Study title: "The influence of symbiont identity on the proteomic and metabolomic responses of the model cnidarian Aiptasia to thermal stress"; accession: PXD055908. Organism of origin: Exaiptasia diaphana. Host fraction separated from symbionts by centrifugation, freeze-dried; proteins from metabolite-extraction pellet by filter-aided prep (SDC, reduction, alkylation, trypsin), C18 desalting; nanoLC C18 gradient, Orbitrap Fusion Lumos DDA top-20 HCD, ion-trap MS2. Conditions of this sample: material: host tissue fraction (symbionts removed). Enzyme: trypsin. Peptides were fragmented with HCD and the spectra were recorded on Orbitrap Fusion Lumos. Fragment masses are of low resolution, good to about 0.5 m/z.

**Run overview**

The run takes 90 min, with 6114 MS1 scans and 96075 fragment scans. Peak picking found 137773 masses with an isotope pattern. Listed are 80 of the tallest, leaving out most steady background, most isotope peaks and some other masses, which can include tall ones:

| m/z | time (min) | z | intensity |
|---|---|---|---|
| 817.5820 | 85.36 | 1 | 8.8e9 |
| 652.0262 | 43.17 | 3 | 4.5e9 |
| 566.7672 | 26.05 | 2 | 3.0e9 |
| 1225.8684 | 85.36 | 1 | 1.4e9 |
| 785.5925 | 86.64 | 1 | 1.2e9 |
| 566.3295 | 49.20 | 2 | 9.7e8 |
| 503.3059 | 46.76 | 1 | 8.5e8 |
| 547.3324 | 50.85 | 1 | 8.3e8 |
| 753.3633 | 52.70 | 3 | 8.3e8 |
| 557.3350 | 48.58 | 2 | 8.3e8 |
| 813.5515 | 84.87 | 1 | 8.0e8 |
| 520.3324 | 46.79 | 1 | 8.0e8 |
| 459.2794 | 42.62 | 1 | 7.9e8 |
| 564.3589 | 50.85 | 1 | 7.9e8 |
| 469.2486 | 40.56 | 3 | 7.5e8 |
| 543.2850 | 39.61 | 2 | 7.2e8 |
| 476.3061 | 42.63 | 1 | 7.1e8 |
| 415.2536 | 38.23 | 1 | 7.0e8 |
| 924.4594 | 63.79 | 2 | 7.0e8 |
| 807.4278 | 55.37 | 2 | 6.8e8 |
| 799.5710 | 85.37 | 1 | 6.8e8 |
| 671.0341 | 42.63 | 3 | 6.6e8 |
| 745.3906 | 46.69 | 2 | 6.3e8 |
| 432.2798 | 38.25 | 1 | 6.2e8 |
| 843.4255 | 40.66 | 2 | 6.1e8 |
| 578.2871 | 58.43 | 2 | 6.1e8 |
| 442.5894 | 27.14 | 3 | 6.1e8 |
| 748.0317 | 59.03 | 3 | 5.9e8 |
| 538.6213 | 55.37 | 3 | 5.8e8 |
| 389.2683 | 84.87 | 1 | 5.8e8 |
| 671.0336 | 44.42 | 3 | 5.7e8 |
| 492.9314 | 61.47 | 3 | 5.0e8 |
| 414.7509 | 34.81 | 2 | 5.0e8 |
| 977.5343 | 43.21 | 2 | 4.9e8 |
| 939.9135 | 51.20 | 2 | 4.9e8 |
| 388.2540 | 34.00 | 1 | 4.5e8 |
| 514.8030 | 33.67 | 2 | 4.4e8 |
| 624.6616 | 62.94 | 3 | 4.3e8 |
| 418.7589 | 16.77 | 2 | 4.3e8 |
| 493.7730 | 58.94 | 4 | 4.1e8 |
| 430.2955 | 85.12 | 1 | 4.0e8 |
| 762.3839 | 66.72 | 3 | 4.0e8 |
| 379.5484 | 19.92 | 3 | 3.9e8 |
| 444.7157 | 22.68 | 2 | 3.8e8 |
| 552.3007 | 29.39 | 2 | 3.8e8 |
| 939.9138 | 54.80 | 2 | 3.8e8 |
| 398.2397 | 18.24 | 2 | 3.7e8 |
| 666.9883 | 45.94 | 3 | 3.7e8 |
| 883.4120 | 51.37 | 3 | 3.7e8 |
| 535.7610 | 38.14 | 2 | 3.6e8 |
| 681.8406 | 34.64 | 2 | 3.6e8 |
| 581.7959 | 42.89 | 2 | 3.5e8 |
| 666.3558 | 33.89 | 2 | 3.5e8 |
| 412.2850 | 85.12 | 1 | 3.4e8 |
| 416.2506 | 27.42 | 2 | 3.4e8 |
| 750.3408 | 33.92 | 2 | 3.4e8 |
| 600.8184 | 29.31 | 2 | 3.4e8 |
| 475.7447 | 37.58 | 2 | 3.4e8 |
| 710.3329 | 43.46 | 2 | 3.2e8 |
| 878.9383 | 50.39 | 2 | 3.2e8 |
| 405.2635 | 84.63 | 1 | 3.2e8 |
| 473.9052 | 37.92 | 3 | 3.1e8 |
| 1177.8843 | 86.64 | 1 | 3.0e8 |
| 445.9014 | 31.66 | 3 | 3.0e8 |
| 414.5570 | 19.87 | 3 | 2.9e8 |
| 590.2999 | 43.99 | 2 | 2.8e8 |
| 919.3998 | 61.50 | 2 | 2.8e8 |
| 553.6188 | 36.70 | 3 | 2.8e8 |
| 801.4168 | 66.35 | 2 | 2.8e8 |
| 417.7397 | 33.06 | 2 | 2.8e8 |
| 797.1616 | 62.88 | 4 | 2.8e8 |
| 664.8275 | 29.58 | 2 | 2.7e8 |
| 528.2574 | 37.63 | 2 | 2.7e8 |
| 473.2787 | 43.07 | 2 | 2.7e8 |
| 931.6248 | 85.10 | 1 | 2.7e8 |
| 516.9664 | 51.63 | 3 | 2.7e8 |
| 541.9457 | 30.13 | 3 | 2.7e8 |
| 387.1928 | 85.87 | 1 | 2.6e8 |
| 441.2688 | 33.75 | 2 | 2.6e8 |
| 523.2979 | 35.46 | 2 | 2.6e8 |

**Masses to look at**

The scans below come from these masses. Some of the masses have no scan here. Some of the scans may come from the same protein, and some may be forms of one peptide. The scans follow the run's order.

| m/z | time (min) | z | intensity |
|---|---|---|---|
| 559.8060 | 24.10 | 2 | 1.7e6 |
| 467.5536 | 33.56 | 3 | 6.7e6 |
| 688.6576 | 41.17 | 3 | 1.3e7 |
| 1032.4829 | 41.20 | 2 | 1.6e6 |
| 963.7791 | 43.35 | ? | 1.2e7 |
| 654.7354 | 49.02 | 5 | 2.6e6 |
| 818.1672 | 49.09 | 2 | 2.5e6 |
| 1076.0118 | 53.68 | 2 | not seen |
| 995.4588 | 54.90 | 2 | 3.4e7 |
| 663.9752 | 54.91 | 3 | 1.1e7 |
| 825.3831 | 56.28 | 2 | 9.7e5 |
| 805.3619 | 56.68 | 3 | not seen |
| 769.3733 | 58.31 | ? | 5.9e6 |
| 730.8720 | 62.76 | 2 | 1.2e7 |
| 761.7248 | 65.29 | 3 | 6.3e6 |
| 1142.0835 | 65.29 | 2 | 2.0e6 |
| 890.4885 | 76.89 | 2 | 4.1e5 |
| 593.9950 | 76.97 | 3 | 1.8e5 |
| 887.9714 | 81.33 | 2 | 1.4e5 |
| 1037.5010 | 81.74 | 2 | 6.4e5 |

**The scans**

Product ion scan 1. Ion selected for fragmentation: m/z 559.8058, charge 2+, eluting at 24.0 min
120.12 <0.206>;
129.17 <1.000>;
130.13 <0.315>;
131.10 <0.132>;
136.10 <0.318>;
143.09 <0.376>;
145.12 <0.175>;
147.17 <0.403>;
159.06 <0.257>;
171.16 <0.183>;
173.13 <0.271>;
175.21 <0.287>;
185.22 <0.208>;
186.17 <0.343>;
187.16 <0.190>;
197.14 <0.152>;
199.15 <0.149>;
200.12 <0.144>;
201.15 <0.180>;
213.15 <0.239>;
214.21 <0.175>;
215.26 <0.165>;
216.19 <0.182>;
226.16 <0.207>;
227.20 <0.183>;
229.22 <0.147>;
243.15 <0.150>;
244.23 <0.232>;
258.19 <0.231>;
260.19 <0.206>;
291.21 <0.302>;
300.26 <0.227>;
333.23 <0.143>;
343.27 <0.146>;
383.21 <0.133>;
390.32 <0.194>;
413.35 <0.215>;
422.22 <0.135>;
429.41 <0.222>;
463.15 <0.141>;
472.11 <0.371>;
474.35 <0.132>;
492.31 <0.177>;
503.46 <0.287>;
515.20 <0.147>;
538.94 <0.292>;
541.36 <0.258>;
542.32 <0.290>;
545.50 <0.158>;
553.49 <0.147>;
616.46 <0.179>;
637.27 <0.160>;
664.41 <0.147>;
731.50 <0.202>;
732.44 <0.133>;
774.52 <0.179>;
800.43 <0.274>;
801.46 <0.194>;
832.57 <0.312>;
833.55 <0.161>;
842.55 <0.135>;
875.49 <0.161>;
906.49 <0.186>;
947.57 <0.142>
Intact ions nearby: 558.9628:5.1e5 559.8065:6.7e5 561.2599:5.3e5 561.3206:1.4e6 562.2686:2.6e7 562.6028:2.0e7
Leading candidate: TGQTDILVSGK
Confidence in the match: secure
Competing matches: n/a
Source protein: receptor protein-tyrosine kinase (A0A913YR42)
Fragment matches: 129.17 y1-H2O, 147.17 y1, 159.06 b2, 186.17 y2-H2O, 291.21 y3, 390.32 y4, 503.46 y5, 616.46 y6 or b6, 731.50 y7, 832.57 y8, 833.55 y8 M+1

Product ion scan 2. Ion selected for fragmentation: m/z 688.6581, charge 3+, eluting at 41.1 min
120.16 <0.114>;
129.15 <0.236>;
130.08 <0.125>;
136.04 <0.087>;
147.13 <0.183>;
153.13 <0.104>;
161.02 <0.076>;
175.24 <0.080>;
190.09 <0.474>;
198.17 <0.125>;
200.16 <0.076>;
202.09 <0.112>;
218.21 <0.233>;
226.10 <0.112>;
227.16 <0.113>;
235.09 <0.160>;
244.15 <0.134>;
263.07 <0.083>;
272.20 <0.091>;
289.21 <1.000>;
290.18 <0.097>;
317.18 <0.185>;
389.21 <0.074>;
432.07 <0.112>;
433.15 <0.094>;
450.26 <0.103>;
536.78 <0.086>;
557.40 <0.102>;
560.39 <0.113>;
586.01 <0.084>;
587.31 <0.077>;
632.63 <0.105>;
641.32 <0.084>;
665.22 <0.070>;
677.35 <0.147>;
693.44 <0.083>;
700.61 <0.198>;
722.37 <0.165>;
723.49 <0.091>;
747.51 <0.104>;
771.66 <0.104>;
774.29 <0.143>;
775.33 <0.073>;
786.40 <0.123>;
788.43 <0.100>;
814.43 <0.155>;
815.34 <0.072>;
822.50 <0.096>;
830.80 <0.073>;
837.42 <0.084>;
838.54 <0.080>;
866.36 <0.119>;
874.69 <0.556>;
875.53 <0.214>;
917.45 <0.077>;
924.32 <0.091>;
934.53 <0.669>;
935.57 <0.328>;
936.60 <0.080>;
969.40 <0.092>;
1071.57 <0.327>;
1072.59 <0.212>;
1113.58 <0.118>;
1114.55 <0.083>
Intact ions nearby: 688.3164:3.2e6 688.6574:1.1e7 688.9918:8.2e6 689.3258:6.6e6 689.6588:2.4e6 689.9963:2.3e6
Leading candidate: (cam)-C(cam)VSNFTQVHPDYGNGIAK
Confidence in the match: favoured
Competing matches: n/a
Source protein: Catalase (A0A913WTG8), if the peptide is right
Fragment matches: 120.16 Imm-F, 129.15 y1-H2O, 136.04 Imm-Y, 147.13 y1, 190.09 a1, 200.16 y2-H2O, 218.21 y2, 289.21 a2, 317.18 b2, 586.01 y11++, 665.22 b5, 700.61 y13++, 722.37 y7, 723.49 y7 M+1, 837.42 y8, 874.69 y16++, 917.45 y9-NH3, 924.32 y17++ or b16++, 934.53 y9, 935.57 y9 M+1, 1071.57 y10, 1072.59 y10 M+1

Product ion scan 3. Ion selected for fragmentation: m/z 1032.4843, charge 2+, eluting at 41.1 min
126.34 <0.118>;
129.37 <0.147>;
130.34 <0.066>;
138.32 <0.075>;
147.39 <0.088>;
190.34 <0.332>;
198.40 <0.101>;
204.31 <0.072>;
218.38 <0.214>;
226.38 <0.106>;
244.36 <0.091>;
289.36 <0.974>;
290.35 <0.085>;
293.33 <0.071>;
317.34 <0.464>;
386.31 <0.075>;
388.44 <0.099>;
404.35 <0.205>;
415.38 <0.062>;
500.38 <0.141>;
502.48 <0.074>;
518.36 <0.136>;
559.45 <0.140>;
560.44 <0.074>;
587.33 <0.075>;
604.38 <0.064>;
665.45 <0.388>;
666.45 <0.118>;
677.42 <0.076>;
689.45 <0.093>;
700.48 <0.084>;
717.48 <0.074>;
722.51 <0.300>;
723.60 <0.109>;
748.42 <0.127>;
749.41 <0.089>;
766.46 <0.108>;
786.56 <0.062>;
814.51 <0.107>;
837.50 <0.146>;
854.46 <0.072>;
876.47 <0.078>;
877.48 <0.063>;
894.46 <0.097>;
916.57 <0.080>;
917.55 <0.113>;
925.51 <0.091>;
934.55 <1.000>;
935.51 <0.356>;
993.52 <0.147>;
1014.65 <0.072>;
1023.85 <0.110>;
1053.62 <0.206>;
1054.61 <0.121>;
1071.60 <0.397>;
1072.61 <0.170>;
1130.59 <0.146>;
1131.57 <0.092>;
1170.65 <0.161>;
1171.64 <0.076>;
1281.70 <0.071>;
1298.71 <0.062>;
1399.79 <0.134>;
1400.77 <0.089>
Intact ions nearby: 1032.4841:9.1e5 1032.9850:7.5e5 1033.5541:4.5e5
Leading candidate: (cam)-C(cam)VSNFTQVHPDYGNGIAK
Confidence in the match: favoured
Competing matches: n/a
Source protein: Catalase (A0A913WTG8), if the peptide is right
Fragment matches: 147.39 y1, 190.34 a1, 218.38 y2, 289.36 a2, 317.34 b2, 386.31 b3-H2O, 388.44 y4, 404.35 b3, 500.38 b4-H2O, 502.48 y5, 518.36 b4, 559.45 y6, 665.45 b5, 666.45 b5 M+1, 700.48 y13++, 722.51 y7, 723.60 y7 M+1, 748.42 b6-H2O, 766.46 b6, 837.50 y8, 876.47 b7-H2O, 894.46 b7, 916.57 y9-H2O, 917.55 y9-NH3, 934.55 y9, 935.51 y9 M+1, 993.52 b8, 1023.85 parent-H2O++, 1053.62 y10-H2O, 1071.60 y10, 1072.61 y10 M+1, 1130.59 b9, 1131.57 b9 M+1, 1170.65 y11, 1171.64 y11 M+1, 1281.70 y12-NH3, 1298.71 y12, 1399.79 y13, 1400.77 y13 M+1

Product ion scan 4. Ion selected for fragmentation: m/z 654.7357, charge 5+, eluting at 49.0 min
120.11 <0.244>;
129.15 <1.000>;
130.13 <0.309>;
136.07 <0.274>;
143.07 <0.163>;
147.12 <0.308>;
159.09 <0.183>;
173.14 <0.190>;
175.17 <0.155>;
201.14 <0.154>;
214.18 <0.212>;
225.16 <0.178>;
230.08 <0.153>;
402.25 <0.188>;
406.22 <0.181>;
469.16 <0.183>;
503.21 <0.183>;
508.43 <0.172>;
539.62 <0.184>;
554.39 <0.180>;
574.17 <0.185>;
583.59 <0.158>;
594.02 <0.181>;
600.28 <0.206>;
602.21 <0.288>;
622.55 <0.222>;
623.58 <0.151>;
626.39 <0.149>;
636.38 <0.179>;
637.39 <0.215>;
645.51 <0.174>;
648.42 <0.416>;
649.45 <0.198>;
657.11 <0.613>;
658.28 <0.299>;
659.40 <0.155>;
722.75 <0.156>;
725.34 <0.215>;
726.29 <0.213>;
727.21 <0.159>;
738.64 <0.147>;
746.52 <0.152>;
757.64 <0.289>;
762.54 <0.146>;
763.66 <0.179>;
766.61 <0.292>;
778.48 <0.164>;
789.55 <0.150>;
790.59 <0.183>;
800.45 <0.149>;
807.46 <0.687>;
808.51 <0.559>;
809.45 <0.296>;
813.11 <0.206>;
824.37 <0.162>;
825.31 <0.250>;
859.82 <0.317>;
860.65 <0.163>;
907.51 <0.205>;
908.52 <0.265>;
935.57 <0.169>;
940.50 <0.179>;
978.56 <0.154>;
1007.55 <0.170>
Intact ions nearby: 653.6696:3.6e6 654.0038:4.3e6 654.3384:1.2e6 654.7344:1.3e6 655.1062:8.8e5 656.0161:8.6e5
Leading candidate: SHTVEPKPGTPALESIVNVPKDQEETFYR with an M+1 precursor
Confidence in the match: outside chance
Competing matches: n/a
Source protein: receptor protein-tyrosine kinase (A0A913YR42), if the peptide is right
Fragment matches: 120.11 Imm-F, 136.07 Imm-Y, 175.17 y1, 225.16 b2, 554.39 b5, 657.11 y10++, 766.61 b15++ or b22+++, 813.11 y13++

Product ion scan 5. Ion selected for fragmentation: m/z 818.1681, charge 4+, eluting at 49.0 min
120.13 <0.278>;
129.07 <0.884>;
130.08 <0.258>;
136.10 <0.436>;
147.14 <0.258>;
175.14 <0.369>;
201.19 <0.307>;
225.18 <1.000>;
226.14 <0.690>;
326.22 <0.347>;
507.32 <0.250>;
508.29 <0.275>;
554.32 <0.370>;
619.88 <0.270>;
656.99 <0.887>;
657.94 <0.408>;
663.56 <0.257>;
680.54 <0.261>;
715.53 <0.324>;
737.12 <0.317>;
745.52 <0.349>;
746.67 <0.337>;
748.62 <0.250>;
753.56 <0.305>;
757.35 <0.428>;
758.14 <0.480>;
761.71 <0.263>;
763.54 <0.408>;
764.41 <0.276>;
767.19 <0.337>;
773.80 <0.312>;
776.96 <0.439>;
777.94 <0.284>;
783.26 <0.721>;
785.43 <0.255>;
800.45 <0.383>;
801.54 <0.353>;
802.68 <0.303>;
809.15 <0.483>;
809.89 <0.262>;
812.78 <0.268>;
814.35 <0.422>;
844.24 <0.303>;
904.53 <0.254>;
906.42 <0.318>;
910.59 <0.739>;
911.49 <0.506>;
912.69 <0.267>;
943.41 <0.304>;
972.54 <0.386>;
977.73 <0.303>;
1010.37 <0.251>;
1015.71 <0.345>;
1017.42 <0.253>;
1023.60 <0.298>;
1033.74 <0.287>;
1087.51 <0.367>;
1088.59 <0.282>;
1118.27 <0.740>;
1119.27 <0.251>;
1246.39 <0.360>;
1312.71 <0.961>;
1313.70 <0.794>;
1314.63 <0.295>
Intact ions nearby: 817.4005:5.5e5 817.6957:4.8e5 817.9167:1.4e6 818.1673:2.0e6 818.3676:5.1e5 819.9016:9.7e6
Leading candidate: SHTVEPKPGTPALESIVNVPKDQEETFYR with an M+1 precursor
Confidence in the match: secure
Competing matches: n/a
Source protein: receptor protein-tyrosine kinase (A0A913YR42)
Fragment matches: 120.13 Imm-F, 136.10 Imm-Y, 175.14 y1, 225.18 b2, 326.22 b3, 554.32 b5, 656.99 y10++, 715.53 y5, 763.54 y12++, 972.54 y7, 977.73 y16++, 1015.71 y27+++, 1087.51 y8, 1088.59 y8 M+1, 1118.27 y19++, 1312.71 y10, 1313.70 y10 M+1

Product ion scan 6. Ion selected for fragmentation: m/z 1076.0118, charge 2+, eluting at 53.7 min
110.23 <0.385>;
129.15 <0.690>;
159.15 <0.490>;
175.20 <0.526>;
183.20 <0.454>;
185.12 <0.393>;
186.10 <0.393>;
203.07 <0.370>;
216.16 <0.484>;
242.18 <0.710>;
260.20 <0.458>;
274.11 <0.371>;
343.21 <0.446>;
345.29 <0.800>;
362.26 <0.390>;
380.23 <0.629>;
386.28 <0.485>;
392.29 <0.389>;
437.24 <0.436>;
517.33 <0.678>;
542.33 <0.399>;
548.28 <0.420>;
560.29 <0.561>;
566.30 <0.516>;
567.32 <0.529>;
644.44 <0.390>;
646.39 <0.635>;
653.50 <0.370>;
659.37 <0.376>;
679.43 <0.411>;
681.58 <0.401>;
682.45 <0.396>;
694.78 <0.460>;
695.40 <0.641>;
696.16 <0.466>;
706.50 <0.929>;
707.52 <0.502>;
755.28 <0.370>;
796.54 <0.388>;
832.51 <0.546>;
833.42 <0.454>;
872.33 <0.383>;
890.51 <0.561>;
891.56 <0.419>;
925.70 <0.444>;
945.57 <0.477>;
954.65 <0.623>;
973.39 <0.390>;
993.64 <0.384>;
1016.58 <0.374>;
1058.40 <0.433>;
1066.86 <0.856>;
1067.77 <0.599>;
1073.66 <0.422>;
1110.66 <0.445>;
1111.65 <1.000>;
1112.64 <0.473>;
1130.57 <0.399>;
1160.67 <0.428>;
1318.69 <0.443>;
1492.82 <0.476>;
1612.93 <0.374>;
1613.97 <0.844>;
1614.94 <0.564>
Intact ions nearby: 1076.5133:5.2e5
Leading candidate: ASADSQVSSSASGALWEIEQK
Confidence in the match: secure
Competing matches: n/a
Source protein: TIR domain-containing protein (A0A913YHS8)
Fragment matches: 129.15 y1-H2O, 345.29 b4, 517.33 y4, 542.33 b6-H2O, 560.29 b6, 646.39 y5, 659.37 b7, 796.54 y15++, 832.51 y6, 945.57 y7, 1016.58 y8, 1066.86 parent-H2O++, 1073.66 y9, 1160.67 y10, 1318.69 y12, 1492.82 y14

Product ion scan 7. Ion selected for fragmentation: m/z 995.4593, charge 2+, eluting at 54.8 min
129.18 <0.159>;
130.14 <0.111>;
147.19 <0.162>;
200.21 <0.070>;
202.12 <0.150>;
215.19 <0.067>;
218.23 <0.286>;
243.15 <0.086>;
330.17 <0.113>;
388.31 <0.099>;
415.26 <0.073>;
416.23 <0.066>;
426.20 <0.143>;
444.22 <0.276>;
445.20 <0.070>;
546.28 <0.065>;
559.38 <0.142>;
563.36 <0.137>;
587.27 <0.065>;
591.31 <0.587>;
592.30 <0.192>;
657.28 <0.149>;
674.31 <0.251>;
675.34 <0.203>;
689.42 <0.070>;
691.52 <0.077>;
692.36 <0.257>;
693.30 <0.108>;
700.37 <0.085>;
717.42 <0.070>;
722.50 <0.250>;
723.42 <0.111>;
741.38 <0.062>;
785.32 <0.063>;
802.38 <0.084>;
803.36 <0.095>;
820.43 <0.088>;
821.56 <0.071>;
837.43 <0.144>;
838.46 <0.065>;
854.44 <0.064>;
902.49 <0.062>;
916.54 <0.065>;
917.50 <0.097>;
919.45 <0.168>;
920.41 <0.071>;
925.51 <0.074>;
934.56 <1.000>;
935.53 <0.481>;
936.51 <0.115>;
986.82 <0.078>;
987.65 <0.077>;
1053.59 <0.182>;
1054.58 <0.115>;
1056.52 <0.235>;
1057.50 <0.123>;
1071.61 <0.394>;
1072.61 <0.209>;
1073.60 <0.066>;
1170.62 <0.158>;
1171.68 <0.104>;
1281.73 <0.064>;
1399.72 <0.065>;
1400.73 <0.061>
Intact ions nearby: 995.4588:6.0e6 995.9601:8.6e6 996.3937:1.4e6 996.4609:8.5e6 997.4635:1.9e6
Leading candidate: C(pyrocam)VSNFTQVHPDYGNGIAK
Confidence in the match: favoured
Competing matches: n/a
Source protein: Catalase (A0A913WTG8), if the peptide is right
Fragment matches: 129.18 y1-H2O, 147.19 y1, 200.21 y2-H2O, 215.19 a2, 218.23 y2, 243.15 b2, 330.17 b3, 388.31 y4, 426.20 b4-H2O, 444.22 b4, 445.20 b4 M+1, 559.38 y6, 563.36 a5, 591.31 b5, 592.30 b5 M+1, 674.31 b6-H2O, 691.52 y13-H2O++, 692.36 b6, 693.30 b6 M+1, 700.37 y13++, 722.50 y7, 723.42 y7 M+1, 802.38 b7-H2O, 803.36 b7-NH3, 820.43 b7, 837.43 y8, 838.46 y8 M+1, 902.49 b8-NH3, 916.54 y9-H2O, 917.50 y9-NH3, 919.45 b8, 920.41 b8 M+1, 934.56 y9, 935.53 y9 M+1, 1053.59 y10-H2O, 1056.52 b9, 1057.50 b9 M+1, 1071.61 y10, 1072.61 y10 M+1, 1170.62 y11, 1171.68 y11 M+1, 1281.73 y12-NH3, 1399.72 y13, 1400.73 y13 M+1

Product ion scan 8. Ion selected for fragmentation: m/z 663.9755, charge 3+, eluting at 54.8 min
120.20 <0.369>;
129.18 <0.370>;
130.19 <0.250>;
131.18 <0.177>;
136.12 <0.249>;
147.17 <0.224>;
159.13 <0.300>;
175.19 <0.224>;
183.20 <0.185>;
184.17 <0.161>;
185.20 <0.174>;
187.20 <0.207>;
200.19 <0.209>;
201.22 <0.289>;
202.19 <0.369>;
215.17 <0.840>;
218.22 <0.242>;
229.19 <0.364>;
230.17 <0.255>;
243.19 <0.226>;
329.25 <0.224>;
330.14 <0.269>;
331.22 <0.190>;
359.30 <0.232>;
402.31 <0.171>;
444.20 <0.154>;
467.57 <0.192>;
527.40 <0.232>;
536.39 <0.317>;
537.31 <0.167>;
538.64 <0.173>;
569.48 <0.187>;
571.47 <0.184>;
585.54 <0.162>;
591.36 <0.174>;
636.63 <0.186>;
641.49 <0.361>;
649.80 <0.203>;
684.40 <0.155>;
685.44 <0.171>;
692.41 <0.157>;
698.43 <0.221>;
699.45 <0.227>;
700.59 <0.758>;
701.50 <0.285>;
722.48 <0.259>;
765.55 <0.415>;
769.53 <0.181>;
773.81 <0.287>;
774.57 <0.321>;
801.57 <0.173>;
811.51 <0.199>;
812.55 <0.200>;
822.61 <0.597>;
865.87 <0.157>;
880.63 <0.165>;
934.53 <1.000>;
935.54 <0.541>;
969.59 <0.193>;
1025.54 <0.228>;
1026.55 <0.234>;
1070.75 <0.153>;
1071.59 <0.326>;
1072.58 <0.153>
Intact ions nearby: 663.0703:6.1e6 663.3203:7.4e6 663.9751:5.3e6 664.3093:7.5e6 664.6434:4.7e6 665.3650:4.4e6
Leading candidate: C(pyrocam)VSNFTQVHPDYGNGIAK
Confidence in the match: favoured
Competing matches: n/a
Source protein: Catalase (A0A913WTG8), if the peptide is right
Fragment matches: 120.20 Imm-F, 129.18 y1-H2O, 136.12 Imm-Y, 147.17 y1, 200.19 y2-H2O, 201.22 y2-NH3, 215.17 a2, 218.22 y2, 243.19 b2, 330.14 b3, 444.20 b4, 467.57 y13+++ or y9++, 536.39 y10++, 591.36 b5, 649.80 y12++, 692.41 b6, 700.59 y13++, 722.48 y7, 773.81 y14++, 934.53 y9, 935.54 y9 M+1, 1071.59 y10, 1072.58 y10 M+1

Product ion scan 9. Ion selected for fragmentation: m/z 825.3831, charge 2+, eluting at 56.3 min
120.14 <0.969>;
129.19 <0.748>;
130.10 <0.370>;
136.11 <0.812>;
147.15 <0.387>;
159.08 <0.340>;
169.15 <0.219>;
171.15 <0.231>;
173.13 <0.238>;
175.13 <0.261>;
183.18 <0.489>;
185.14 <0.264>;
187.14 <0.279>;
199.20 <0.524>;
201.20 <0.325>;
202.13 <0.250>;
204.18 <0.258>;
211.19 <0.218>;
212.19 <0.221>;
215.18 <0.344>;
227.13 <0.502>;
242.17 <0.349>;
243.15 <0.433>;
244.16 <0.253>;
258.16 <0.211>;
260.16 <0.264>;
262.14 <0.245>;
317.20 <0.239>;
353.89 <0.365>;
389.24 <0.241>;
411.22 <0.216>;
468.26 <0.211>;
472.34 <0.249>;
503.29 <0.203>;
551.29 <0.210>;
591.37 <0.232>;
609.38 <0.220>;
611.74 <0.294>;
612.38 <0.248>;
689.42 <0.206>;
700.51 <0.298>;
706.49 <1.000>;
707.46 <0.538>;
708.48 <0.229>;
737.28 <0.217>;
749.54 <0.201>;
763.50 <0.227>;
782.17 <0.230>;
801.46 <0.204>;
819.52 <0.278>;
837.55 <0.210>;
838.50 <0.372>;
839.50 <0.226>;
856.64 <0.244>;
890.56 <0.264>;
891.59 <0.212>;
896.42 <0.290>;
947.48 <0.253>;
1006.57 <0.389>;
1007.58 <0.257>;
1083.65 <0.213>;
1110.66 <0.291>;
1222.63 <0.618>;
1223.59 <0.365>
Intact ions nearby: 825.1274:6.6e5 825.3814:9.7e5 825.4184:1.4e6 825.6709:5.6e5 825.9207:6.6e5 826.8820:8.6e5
Leading candidate: SNPEPTWTWEFQK
Confidence in the match: probable
Competing matches: n/a
Source protein: receptor protein-tyrosine kinase (A0A913YR42)
Fragment matches: 120.14 Imm-F, 129.19 y1-H2O, 147.15 y1, 159.08 Imm-W, 185.14 b2-NH3, 258.16 y2-NH3, 411.22 b4-NH3, 551.29 y4, 609.38 b6-NH3, 611.74 y9++, 737.28 y5, 782.17 y12++, 838.50 y6, 839.50 y6 M+1, 896.42 b8-NH3, 1222.63 y9, 1223.59 y9 M+1

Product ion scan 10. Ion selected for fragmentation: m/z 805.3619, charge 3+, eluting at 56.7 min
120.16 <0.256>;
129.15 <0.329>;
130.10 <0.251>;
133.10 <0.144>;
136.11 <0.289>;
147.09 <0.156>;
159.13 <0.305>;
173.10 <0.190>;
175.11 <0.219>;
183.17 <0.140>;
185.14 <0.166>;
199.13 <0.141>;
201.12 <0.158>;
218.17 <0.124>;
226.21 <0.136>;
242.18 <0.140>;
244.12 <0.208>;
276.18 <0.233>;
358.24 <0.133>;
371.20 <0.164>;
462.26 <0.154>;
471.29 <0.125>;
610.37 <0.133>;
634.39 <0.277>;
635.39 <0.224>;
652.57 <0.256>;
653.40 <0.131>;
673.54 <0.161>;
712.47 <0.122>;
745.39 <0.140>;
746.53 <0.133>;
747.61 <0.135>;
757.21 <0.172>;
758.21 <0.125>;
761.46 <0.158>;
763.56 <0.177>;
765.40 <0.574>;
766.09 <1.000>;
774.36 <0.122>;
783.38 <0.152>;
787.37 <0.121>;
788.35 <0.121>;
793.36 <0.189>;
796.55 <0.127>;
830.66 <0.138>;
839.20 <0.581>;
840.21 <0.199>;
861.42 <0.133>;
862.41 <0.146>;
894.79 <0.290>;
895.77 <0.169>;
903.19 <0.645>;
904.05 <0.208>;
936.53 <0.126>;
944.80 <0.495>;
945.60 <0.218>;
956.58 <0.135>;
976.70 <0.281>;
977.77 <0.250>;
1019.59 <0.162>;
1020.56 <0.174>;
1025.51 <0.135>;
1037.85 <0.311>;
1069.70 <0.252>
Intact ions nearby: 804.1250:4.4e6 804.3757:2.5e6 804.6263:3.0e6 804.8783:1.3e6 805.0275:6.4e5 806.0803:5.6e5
Leading candidate: DC(cam)WM(ox)QFPEQRPEFSAIAER with an M+1 precursor
Confidence in the match: secure
Competing matches: n/a
Source protein: receptor protein-tyrosine kinase (A0A913YR42)
Fragment matches: 120.16 Imm-F, 159.13 Imm-W, 175.11 y1, 276.18 b2, 462.26 b3, 471.29 y4-NH3, 652.57 y11++, 765.40 y13++, 793.36 y7, 839.20 y14++, 903.19 y15++, 976.70 y16++, 1019.59 y9, 1069.70 y17++

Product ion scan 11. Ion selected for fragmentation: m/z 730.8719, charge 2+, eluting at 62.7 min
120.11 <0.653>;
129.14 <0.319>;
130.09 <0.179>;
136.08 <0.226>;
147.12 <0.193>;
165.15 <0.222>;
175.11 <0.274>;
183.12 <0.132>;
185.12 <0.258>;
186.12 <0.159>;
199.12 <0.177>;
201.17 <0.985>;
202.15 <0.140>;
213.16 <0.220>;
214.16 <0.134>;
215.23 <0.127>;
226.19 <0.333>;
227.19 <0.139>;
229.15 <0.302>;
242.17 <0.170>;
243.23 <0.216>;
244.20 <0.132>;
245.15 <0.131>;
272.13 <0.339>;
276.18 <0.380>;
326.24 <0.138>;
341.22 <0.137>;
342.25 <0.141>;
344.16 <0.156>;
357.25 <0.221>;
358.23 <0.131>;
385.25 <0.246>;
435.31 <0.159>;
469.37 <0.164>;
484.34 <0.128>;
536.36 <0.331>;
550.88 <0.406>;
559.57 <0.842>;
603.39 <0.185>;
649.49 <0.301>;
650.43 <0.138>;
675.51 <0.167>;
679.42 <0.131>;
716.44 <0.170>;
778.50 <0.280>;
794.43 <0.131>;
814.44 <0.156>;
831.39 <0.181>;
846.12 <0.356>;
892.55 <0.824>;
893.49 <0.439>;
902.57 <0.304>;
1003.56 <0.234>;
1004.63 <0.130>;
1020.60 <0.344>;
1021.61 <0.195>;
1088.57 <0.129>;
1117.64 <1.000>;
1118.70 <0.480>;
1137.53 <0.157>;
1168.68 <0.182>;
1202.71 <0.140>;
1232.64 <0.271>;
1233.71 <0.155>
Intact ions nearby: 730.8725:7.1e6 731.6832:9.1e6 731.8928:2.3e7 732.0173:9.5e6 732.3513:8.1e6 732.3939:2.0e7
Leading candidate: DIDPQNELTFLR
Confidence in the match: secure
Competing matches: n/a
Source protein: Roadblock/LAMTOR2 domain-containing protein (A0A913Y7P0)
Fragment matches: 120.11 Imm-F, 175.11 y1, 201.17 a2, 229.15 b2, 326.24 b3-H2O, 344.16 b3, 435.31 y3, 536.36 y4, 559.57 y9++, 649.49 y5, 650.43 y5 M+1, 778.50 y6, 794.43 b7-H2O, 892.55 y7, 893.49 y7 M+1, 1003.56 y8-NH3, 1004.63 y8-NH3 M+1, 1020.60 y8, 1021.61 y8 M+1, 1117.64 y9, 1118.70 y9 M+1, 1232.64 y10, 1233.71 y10 M+1

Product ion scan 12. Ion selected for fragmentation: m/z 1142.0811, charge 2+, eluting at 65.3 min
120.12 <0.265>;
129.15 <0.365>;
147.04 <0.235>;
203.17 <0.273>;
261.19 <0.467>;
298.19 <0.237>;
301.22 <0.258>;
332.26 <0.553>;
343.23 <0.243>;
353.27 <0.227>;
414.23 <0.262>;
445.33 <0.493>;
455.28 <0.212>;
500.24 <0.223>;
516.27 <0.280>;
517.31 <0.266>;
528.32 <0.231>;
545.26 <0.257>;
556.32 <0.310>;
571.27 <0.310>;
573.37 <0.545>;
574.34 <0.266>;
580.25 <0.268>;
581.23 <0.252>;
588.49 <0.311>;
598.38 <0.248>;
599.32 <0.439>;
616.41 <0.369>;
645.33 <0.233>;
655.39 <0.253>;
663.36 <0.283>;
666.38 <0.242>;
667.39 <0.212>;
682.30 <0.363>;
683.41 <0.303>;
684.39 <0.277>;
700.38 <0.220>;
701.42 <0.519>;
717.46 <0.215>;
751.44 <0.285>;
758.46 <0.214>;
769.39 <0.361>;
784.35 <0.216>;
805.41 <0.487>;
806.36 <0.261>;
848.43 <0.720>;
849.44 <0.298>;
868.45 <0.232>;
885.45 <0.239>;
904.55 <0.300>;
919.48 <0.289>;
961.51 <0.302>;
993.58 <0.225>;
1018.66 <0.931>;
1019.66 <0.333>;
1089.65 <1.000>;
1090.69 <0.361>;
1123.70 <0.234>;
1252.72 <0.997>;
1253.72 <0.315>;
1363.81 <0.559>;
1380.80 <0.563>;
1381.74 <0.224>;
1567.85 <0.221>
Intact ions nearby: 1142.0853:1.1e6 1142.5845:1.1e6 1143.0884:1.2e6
Leading candidate: TTLDNATSVQYAGLFQQLANK
Confidence in the match: secure
Competing matches: n/a
Source protein: Roadblock/LAMTOR2 domain-containing protein (A0A913Y7P0)
Fragment matches: 120.12 Imm-F, 129.15 y1-H2O, 147.04 y1, 203.17 b2, 261.19 y2, 298.19 b3-H2O, 332.26 y3, 414.23 b4-NH3, 445.33 y4, 528.32 b5-NH3, 545.26 b5, 556.32 y5-NH3, 573.37 y5, 574.34 y5 M+1, 598.38 b6-H2O, 599.32 b6-NH3, 616.41 b6, 700.38 b7-NH3, 701.42 y6, 717.46 b7, 848.43 y7, 849.44 y7 M+1, 885.45 b9-H2O, 961.51 y8, 1018.66 y9, 1019.66 y9 M+1, 1089.65 y10, 1090.69 y10 M+1, 1252.72 y11, 1253.72 y11 M+1, 1380.80 y12, 1381.74 y12 M+1

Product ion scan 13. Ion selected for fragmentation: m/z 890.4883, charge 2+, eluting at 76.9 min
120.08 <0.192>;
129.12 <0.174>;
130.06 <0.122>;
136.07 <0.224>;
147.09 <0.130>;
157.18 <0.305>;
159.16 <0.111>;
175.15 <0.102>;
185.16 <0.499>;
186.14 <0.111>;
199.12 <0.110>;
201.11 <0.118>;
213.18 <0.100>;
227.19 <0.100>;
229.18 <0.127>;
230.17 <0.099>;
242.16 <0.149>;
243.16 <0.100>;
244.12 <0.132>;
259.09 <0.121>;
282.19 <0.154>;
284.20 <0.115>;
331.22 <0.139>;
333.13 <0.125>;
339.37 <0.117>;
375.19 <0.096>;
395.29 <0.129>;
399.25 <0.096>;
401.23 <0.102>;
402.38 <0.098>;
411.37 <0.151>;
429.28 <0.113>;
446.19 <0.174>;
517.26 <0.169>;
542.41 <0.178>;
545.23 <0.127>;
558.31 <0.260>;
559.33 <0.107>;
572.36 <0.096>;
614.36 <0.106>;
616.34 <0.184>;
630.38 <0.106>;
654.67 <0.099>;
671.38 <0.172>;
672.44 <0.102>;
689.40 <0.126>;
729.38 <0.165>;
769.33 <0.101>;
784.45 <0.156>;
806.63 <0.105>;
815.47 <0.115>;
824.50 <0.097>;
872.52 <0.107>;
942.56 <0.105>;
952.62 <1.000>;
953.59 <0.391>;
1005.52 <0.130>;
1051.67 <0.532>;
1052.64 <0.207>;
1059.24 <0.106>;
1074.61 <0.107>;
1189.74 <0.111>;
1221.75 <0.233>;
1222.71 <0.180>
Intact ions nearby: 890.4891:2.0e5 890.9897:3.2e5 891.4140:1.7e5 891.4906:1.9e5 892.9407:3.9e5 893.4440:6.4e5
Leading candidate: ALVDC(cam)GIVPALLFYTK
Confidence in the match: secure
Competing matches: n/a
Source protein: TIR domain-containing protein (A0A913YHS8)
Fragment matches: 120.08 Imm-F, 129.12 y1-H2O, 136.07 Imm-Y, 147.09 y1, 157.18 a2, 185.16 b2, 284.20 b3, 399.25 b4, 411.37 y3, 558.31 y4, 559.33 b5, 616.34 b6, 671.38 y5, 729.38 b7, 784.45 y6, 952.62 y8, 953.59 y8 M+1, 1051.67 y9, 1052.64 y9 M+1, 1221.75 y11

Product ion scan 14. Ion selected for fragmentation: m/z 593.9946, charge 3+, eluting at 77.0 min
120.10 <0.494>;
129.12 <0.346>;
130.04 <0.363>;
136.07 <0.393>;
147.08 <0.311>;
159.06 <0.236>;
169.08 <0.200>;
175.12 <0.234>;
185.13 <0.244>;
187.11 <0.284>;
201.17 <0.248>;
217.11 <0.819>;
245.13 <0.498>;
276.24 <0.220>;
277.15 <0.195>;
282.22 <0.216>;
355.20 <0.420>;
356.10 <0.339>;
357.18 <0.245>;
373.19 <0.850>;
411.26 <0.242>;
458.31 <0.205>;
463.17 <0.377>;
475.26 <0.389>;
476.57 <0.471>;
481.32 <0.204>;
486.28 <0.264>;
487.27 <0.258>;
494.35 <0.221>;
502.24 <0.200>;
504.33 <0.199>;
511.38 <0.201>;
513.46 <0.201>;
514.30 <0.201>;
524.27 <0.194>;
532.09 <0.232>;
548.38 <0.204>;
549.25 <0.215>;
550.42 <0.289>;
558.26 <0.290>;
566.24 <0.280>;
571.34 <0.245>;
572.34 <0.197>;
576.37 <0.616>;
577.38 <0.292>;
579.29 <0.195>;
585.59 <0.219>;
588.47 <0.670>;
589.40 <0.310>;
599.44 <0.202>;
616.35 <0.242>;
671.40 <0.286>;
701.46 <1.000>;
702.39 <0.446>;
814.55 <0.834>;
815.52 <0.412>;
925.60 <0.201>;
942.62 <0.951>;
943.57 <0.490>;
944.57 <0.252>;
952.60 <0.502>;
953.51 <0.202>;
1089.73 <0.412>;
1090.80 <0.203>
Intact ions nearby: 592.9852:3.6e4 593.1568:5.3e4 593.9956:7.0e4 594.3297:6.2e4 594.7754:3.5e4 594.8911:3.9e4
The same neutral mass as scan 13, in a different charge state and at about the same time. The peaks in common include scan 13's b2, b6, y1, y3, y4, y5 and y8.
Leading candidate: ALVDC(cam)GIVPALLFYTK
Confidence in the match: secure
Competing matches: n/a
Source protein: TIR domain-containing protein (A0A913YHS8)
Fragment matches: 120.10 Imm-F, 129.12 y1-H2O, 136.07 Imm-Y, 147.08 y1, 185.13 b2, 411.26 y3, 463.17 b9++, 476.57 y8++, 558.26 y4, 616.35 b6, 671.40 y5, 925.60 b9, 952.60 y8, 953.51 y8 M+1

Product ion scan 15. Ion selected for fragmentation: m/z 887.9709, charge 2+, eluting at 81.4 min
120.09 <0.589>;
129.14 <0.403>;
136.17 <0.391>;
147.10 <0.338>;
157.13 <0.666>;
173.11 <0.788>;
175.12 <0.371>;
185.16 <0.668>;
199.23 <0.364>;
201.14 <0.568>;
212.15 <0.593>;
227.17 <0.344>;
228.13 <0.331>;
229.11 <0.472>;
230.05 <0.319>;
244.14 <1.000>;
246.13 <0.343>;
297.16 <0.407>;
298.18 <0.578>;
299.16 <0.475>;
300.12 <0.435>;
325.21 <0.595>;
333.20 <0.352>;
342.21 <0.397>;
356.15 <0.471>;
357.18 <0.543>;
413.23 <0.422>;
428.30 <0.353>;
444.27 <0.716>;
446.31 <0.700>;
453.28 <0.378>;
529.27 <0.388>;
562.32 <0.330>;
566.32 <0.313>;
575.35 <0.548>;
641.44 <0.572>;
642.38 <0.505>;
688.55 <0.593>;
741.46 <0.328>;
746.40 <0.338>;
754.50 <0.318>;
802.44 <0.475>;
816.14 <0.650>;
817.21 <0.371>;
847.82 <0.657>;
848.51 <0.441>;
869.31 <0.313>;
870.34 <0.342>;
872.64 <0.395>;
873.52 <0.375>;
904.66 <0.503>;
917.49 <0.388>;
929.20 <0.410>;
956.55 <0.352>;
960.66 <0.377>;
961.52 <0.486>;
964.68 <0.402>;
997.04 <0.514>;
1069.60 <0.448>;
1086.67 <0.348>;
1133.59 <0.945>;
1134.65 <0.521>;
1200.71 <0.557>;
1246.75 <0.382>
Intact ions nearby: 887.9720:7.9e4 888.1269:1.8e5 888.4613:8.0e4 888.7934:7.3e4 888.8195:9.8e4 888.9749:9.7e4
Leading candidate: ALDQFNGDLLIELWK
Confidence in the match: secure
Competing matches: n/a
Source protein: TIR domain-containing protein (A0A913YHS8)
Fragment matches: 120.09 Imm-F, 129.14 y1-H2O, 147.10 y1, 157.13 a2, 185.16 b2, 333.20 y2, 428.30 b4, 446.31 y3, 575.35 y4 or b5, 688.55 y5, 746.40 b7, 1086.67 y9, 1200.71 y10

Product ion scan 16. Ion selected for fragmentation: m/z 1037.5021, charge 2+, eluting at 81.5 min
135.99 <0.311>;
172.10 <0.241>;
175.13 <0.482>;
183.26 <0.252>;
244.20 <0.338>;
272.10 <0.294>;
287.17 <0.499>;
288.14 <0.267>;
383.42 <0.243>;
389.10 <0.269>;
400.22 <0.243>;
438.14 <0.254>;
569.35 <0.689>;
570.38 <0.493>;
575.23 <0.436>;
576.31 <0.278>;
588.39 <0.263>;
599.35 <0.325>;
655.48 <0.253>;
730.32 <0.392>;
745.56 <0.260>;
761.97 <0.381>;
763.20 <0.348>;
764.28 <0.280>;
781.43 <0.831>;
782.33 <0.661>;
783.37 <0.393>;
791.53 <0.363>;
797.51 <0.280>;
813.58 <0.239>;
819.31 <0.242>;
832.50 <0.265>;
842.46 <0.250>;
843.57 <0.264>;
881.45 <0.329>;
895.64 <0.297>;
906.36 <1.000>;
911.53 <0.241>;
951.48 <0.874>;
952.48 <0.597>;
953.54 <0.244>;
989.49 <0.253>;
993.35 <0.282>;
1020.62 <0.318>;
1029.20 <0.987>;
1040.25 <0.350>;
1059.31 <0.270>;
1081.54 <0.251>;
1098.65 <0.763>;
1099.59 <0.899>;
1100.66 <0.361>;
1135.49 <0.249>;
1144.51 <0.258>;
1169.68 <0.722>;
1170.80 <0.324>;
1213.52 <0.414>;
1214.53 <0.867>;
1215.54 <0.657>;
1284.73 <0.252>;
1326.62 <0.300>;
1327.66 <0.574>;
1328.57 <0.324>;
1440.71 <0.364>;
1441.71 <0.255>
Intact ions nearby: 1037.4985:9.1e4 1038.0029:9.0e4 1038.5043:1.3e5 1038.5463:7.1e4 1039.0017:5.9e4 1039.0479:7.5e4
Leading candidate: NGDVFTLLDFGLPDSGSYR with an M+1 precursor
Confidence in the match: secure
Competing matches: n/a
Source protein: receptor protein-tyrosine kinase (A0A913YR42)
Fragment matches: 135.99 Imm-Y, 172.10 b2, 175.13 y1, 287.17 b3, 569.35 y5, 730.32 b7-NH3, 781.43 y7, 832.50 a8, 842.46 b8-H2O, 843.57 b8-NH3, 951.48 y9, 952.48 y9 M+1, 1081.54 y10-NH3, 1098.65 y10, 1213.52 y11, 1326.62 y12

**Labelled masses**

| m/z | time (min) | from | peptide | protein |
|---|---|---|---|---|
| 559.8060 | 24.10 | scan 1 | TGQTDILVSGK | receptor protein-tyrosine kinase (A0A913YR42) |
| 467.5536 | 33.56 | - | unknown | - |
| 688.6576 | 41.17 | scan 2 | (cam)-C(cam)VSNFTQVHPDYGNGIAK (uncertain) | Catalase (A0A913WTG8), if the peptide is right |
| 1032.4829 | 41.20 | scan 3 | (cam)-C(cam)VSNFTQVHPDYGNGIAK (uncertain) | Catalase (A0A913WTG8), if the peptide is right |
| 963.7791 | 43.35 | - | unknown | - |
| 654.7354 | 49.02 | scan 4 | SHTVEPKPGTPALESIVNVPKDQEETFYR with an M+1 precursor (only a guess) | receptor protein-tyrosine kinase (A0A913YR42), if the peptide is right |
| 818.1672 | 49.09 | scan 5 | SHTVEPKPGTPALESIVNVPKDQEETFYR with an M+1 precursor | receptor protein-tyrosine kinase (A0A913YR42) |
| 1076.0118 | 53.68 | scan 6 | ASADSQVSSSASGALWEIEQK | TIR domain-containing protein (A0A913YHS8) |
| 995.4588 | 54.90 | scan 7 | C(pyrocam)VSNFTQVHPDYGNGIAK (uncertain) | Catalase (A0A913WTG8), if the peptide is right |
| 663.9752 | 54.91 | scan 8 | C(pyrocam)VSNFTQVHPDYGNGIAK (uncertain) | Catalase (A0A913WTG8), if the peptide is right |
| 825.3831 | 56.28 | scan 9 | SNPEPTWTWEFQK | receptor protein-tyrosine kinase (A0A913YR42) |
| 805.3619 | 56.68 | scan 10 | DC(cam)WM(ox)QFPEQRPEFSAIAER with an M+1 precursor | receptor protein-tyrosine kinase (A0A913YR42) |
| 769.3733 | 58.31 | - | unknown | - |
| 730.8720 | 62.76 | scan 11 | DIDPQNELTFLR | Roadblock/LAMTOR2 domain-containing protein (A0A913Y7P0) |
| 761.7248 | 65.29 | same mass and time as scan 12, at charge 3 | TTLDNATSVQYAGLFQQLANK | Roadblock/LAMTOR2 domain-containing protein (A0A913Y7P0) |
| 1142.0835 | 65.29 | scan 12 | TTLDNATSVQYAGLFQQLANK | Roadblock/LAMTOR2 domain-containing protein (A0A913Y7P0) |
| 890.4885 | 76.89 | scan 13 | ALVDC(cam)GIVPALLFYTK | TIR domain-containing protein (A0A913YHS8) |
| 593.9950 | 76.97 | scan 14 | ALVDC(cam)GIVPALLFYTK | TIR domain-containing protein (A0A913YHS8) |
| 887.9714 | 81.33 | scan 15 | ALDQFNGDLLIELWK | TIR domain-containing protein (A0A913YHS8) |
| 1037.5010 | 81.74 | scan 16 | NGDVFTLLDFGLPDSGSYR with an M+1 precursor | receptor protein-tyrosine kinase (A0A913YR42) |

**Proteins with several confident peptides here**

- Scans 1, 5, 9, 10 and 16: 5 peptides of receptor protein-tyrosine kinase (A0A913YR42). These scans cover residues 91-109, 382-394, 418-446, 726-736 and 1152-1170 of its 1324 residues. Scan 4 may belong here too.
- Scans 6, 13, 14 and 15: 3 peptides of TIR domain-containing protein (A0A913YHS8). These scans cover residues 111-126, 320-340 and 555-569 of its 607 residues.
- Scans 11 and 12: 2 peptides of Roadblock/LAMTOR2 domain-containing protein (A0A913Y7P0). These scans cover residues 100-120 and 127-138 of its 166 residues.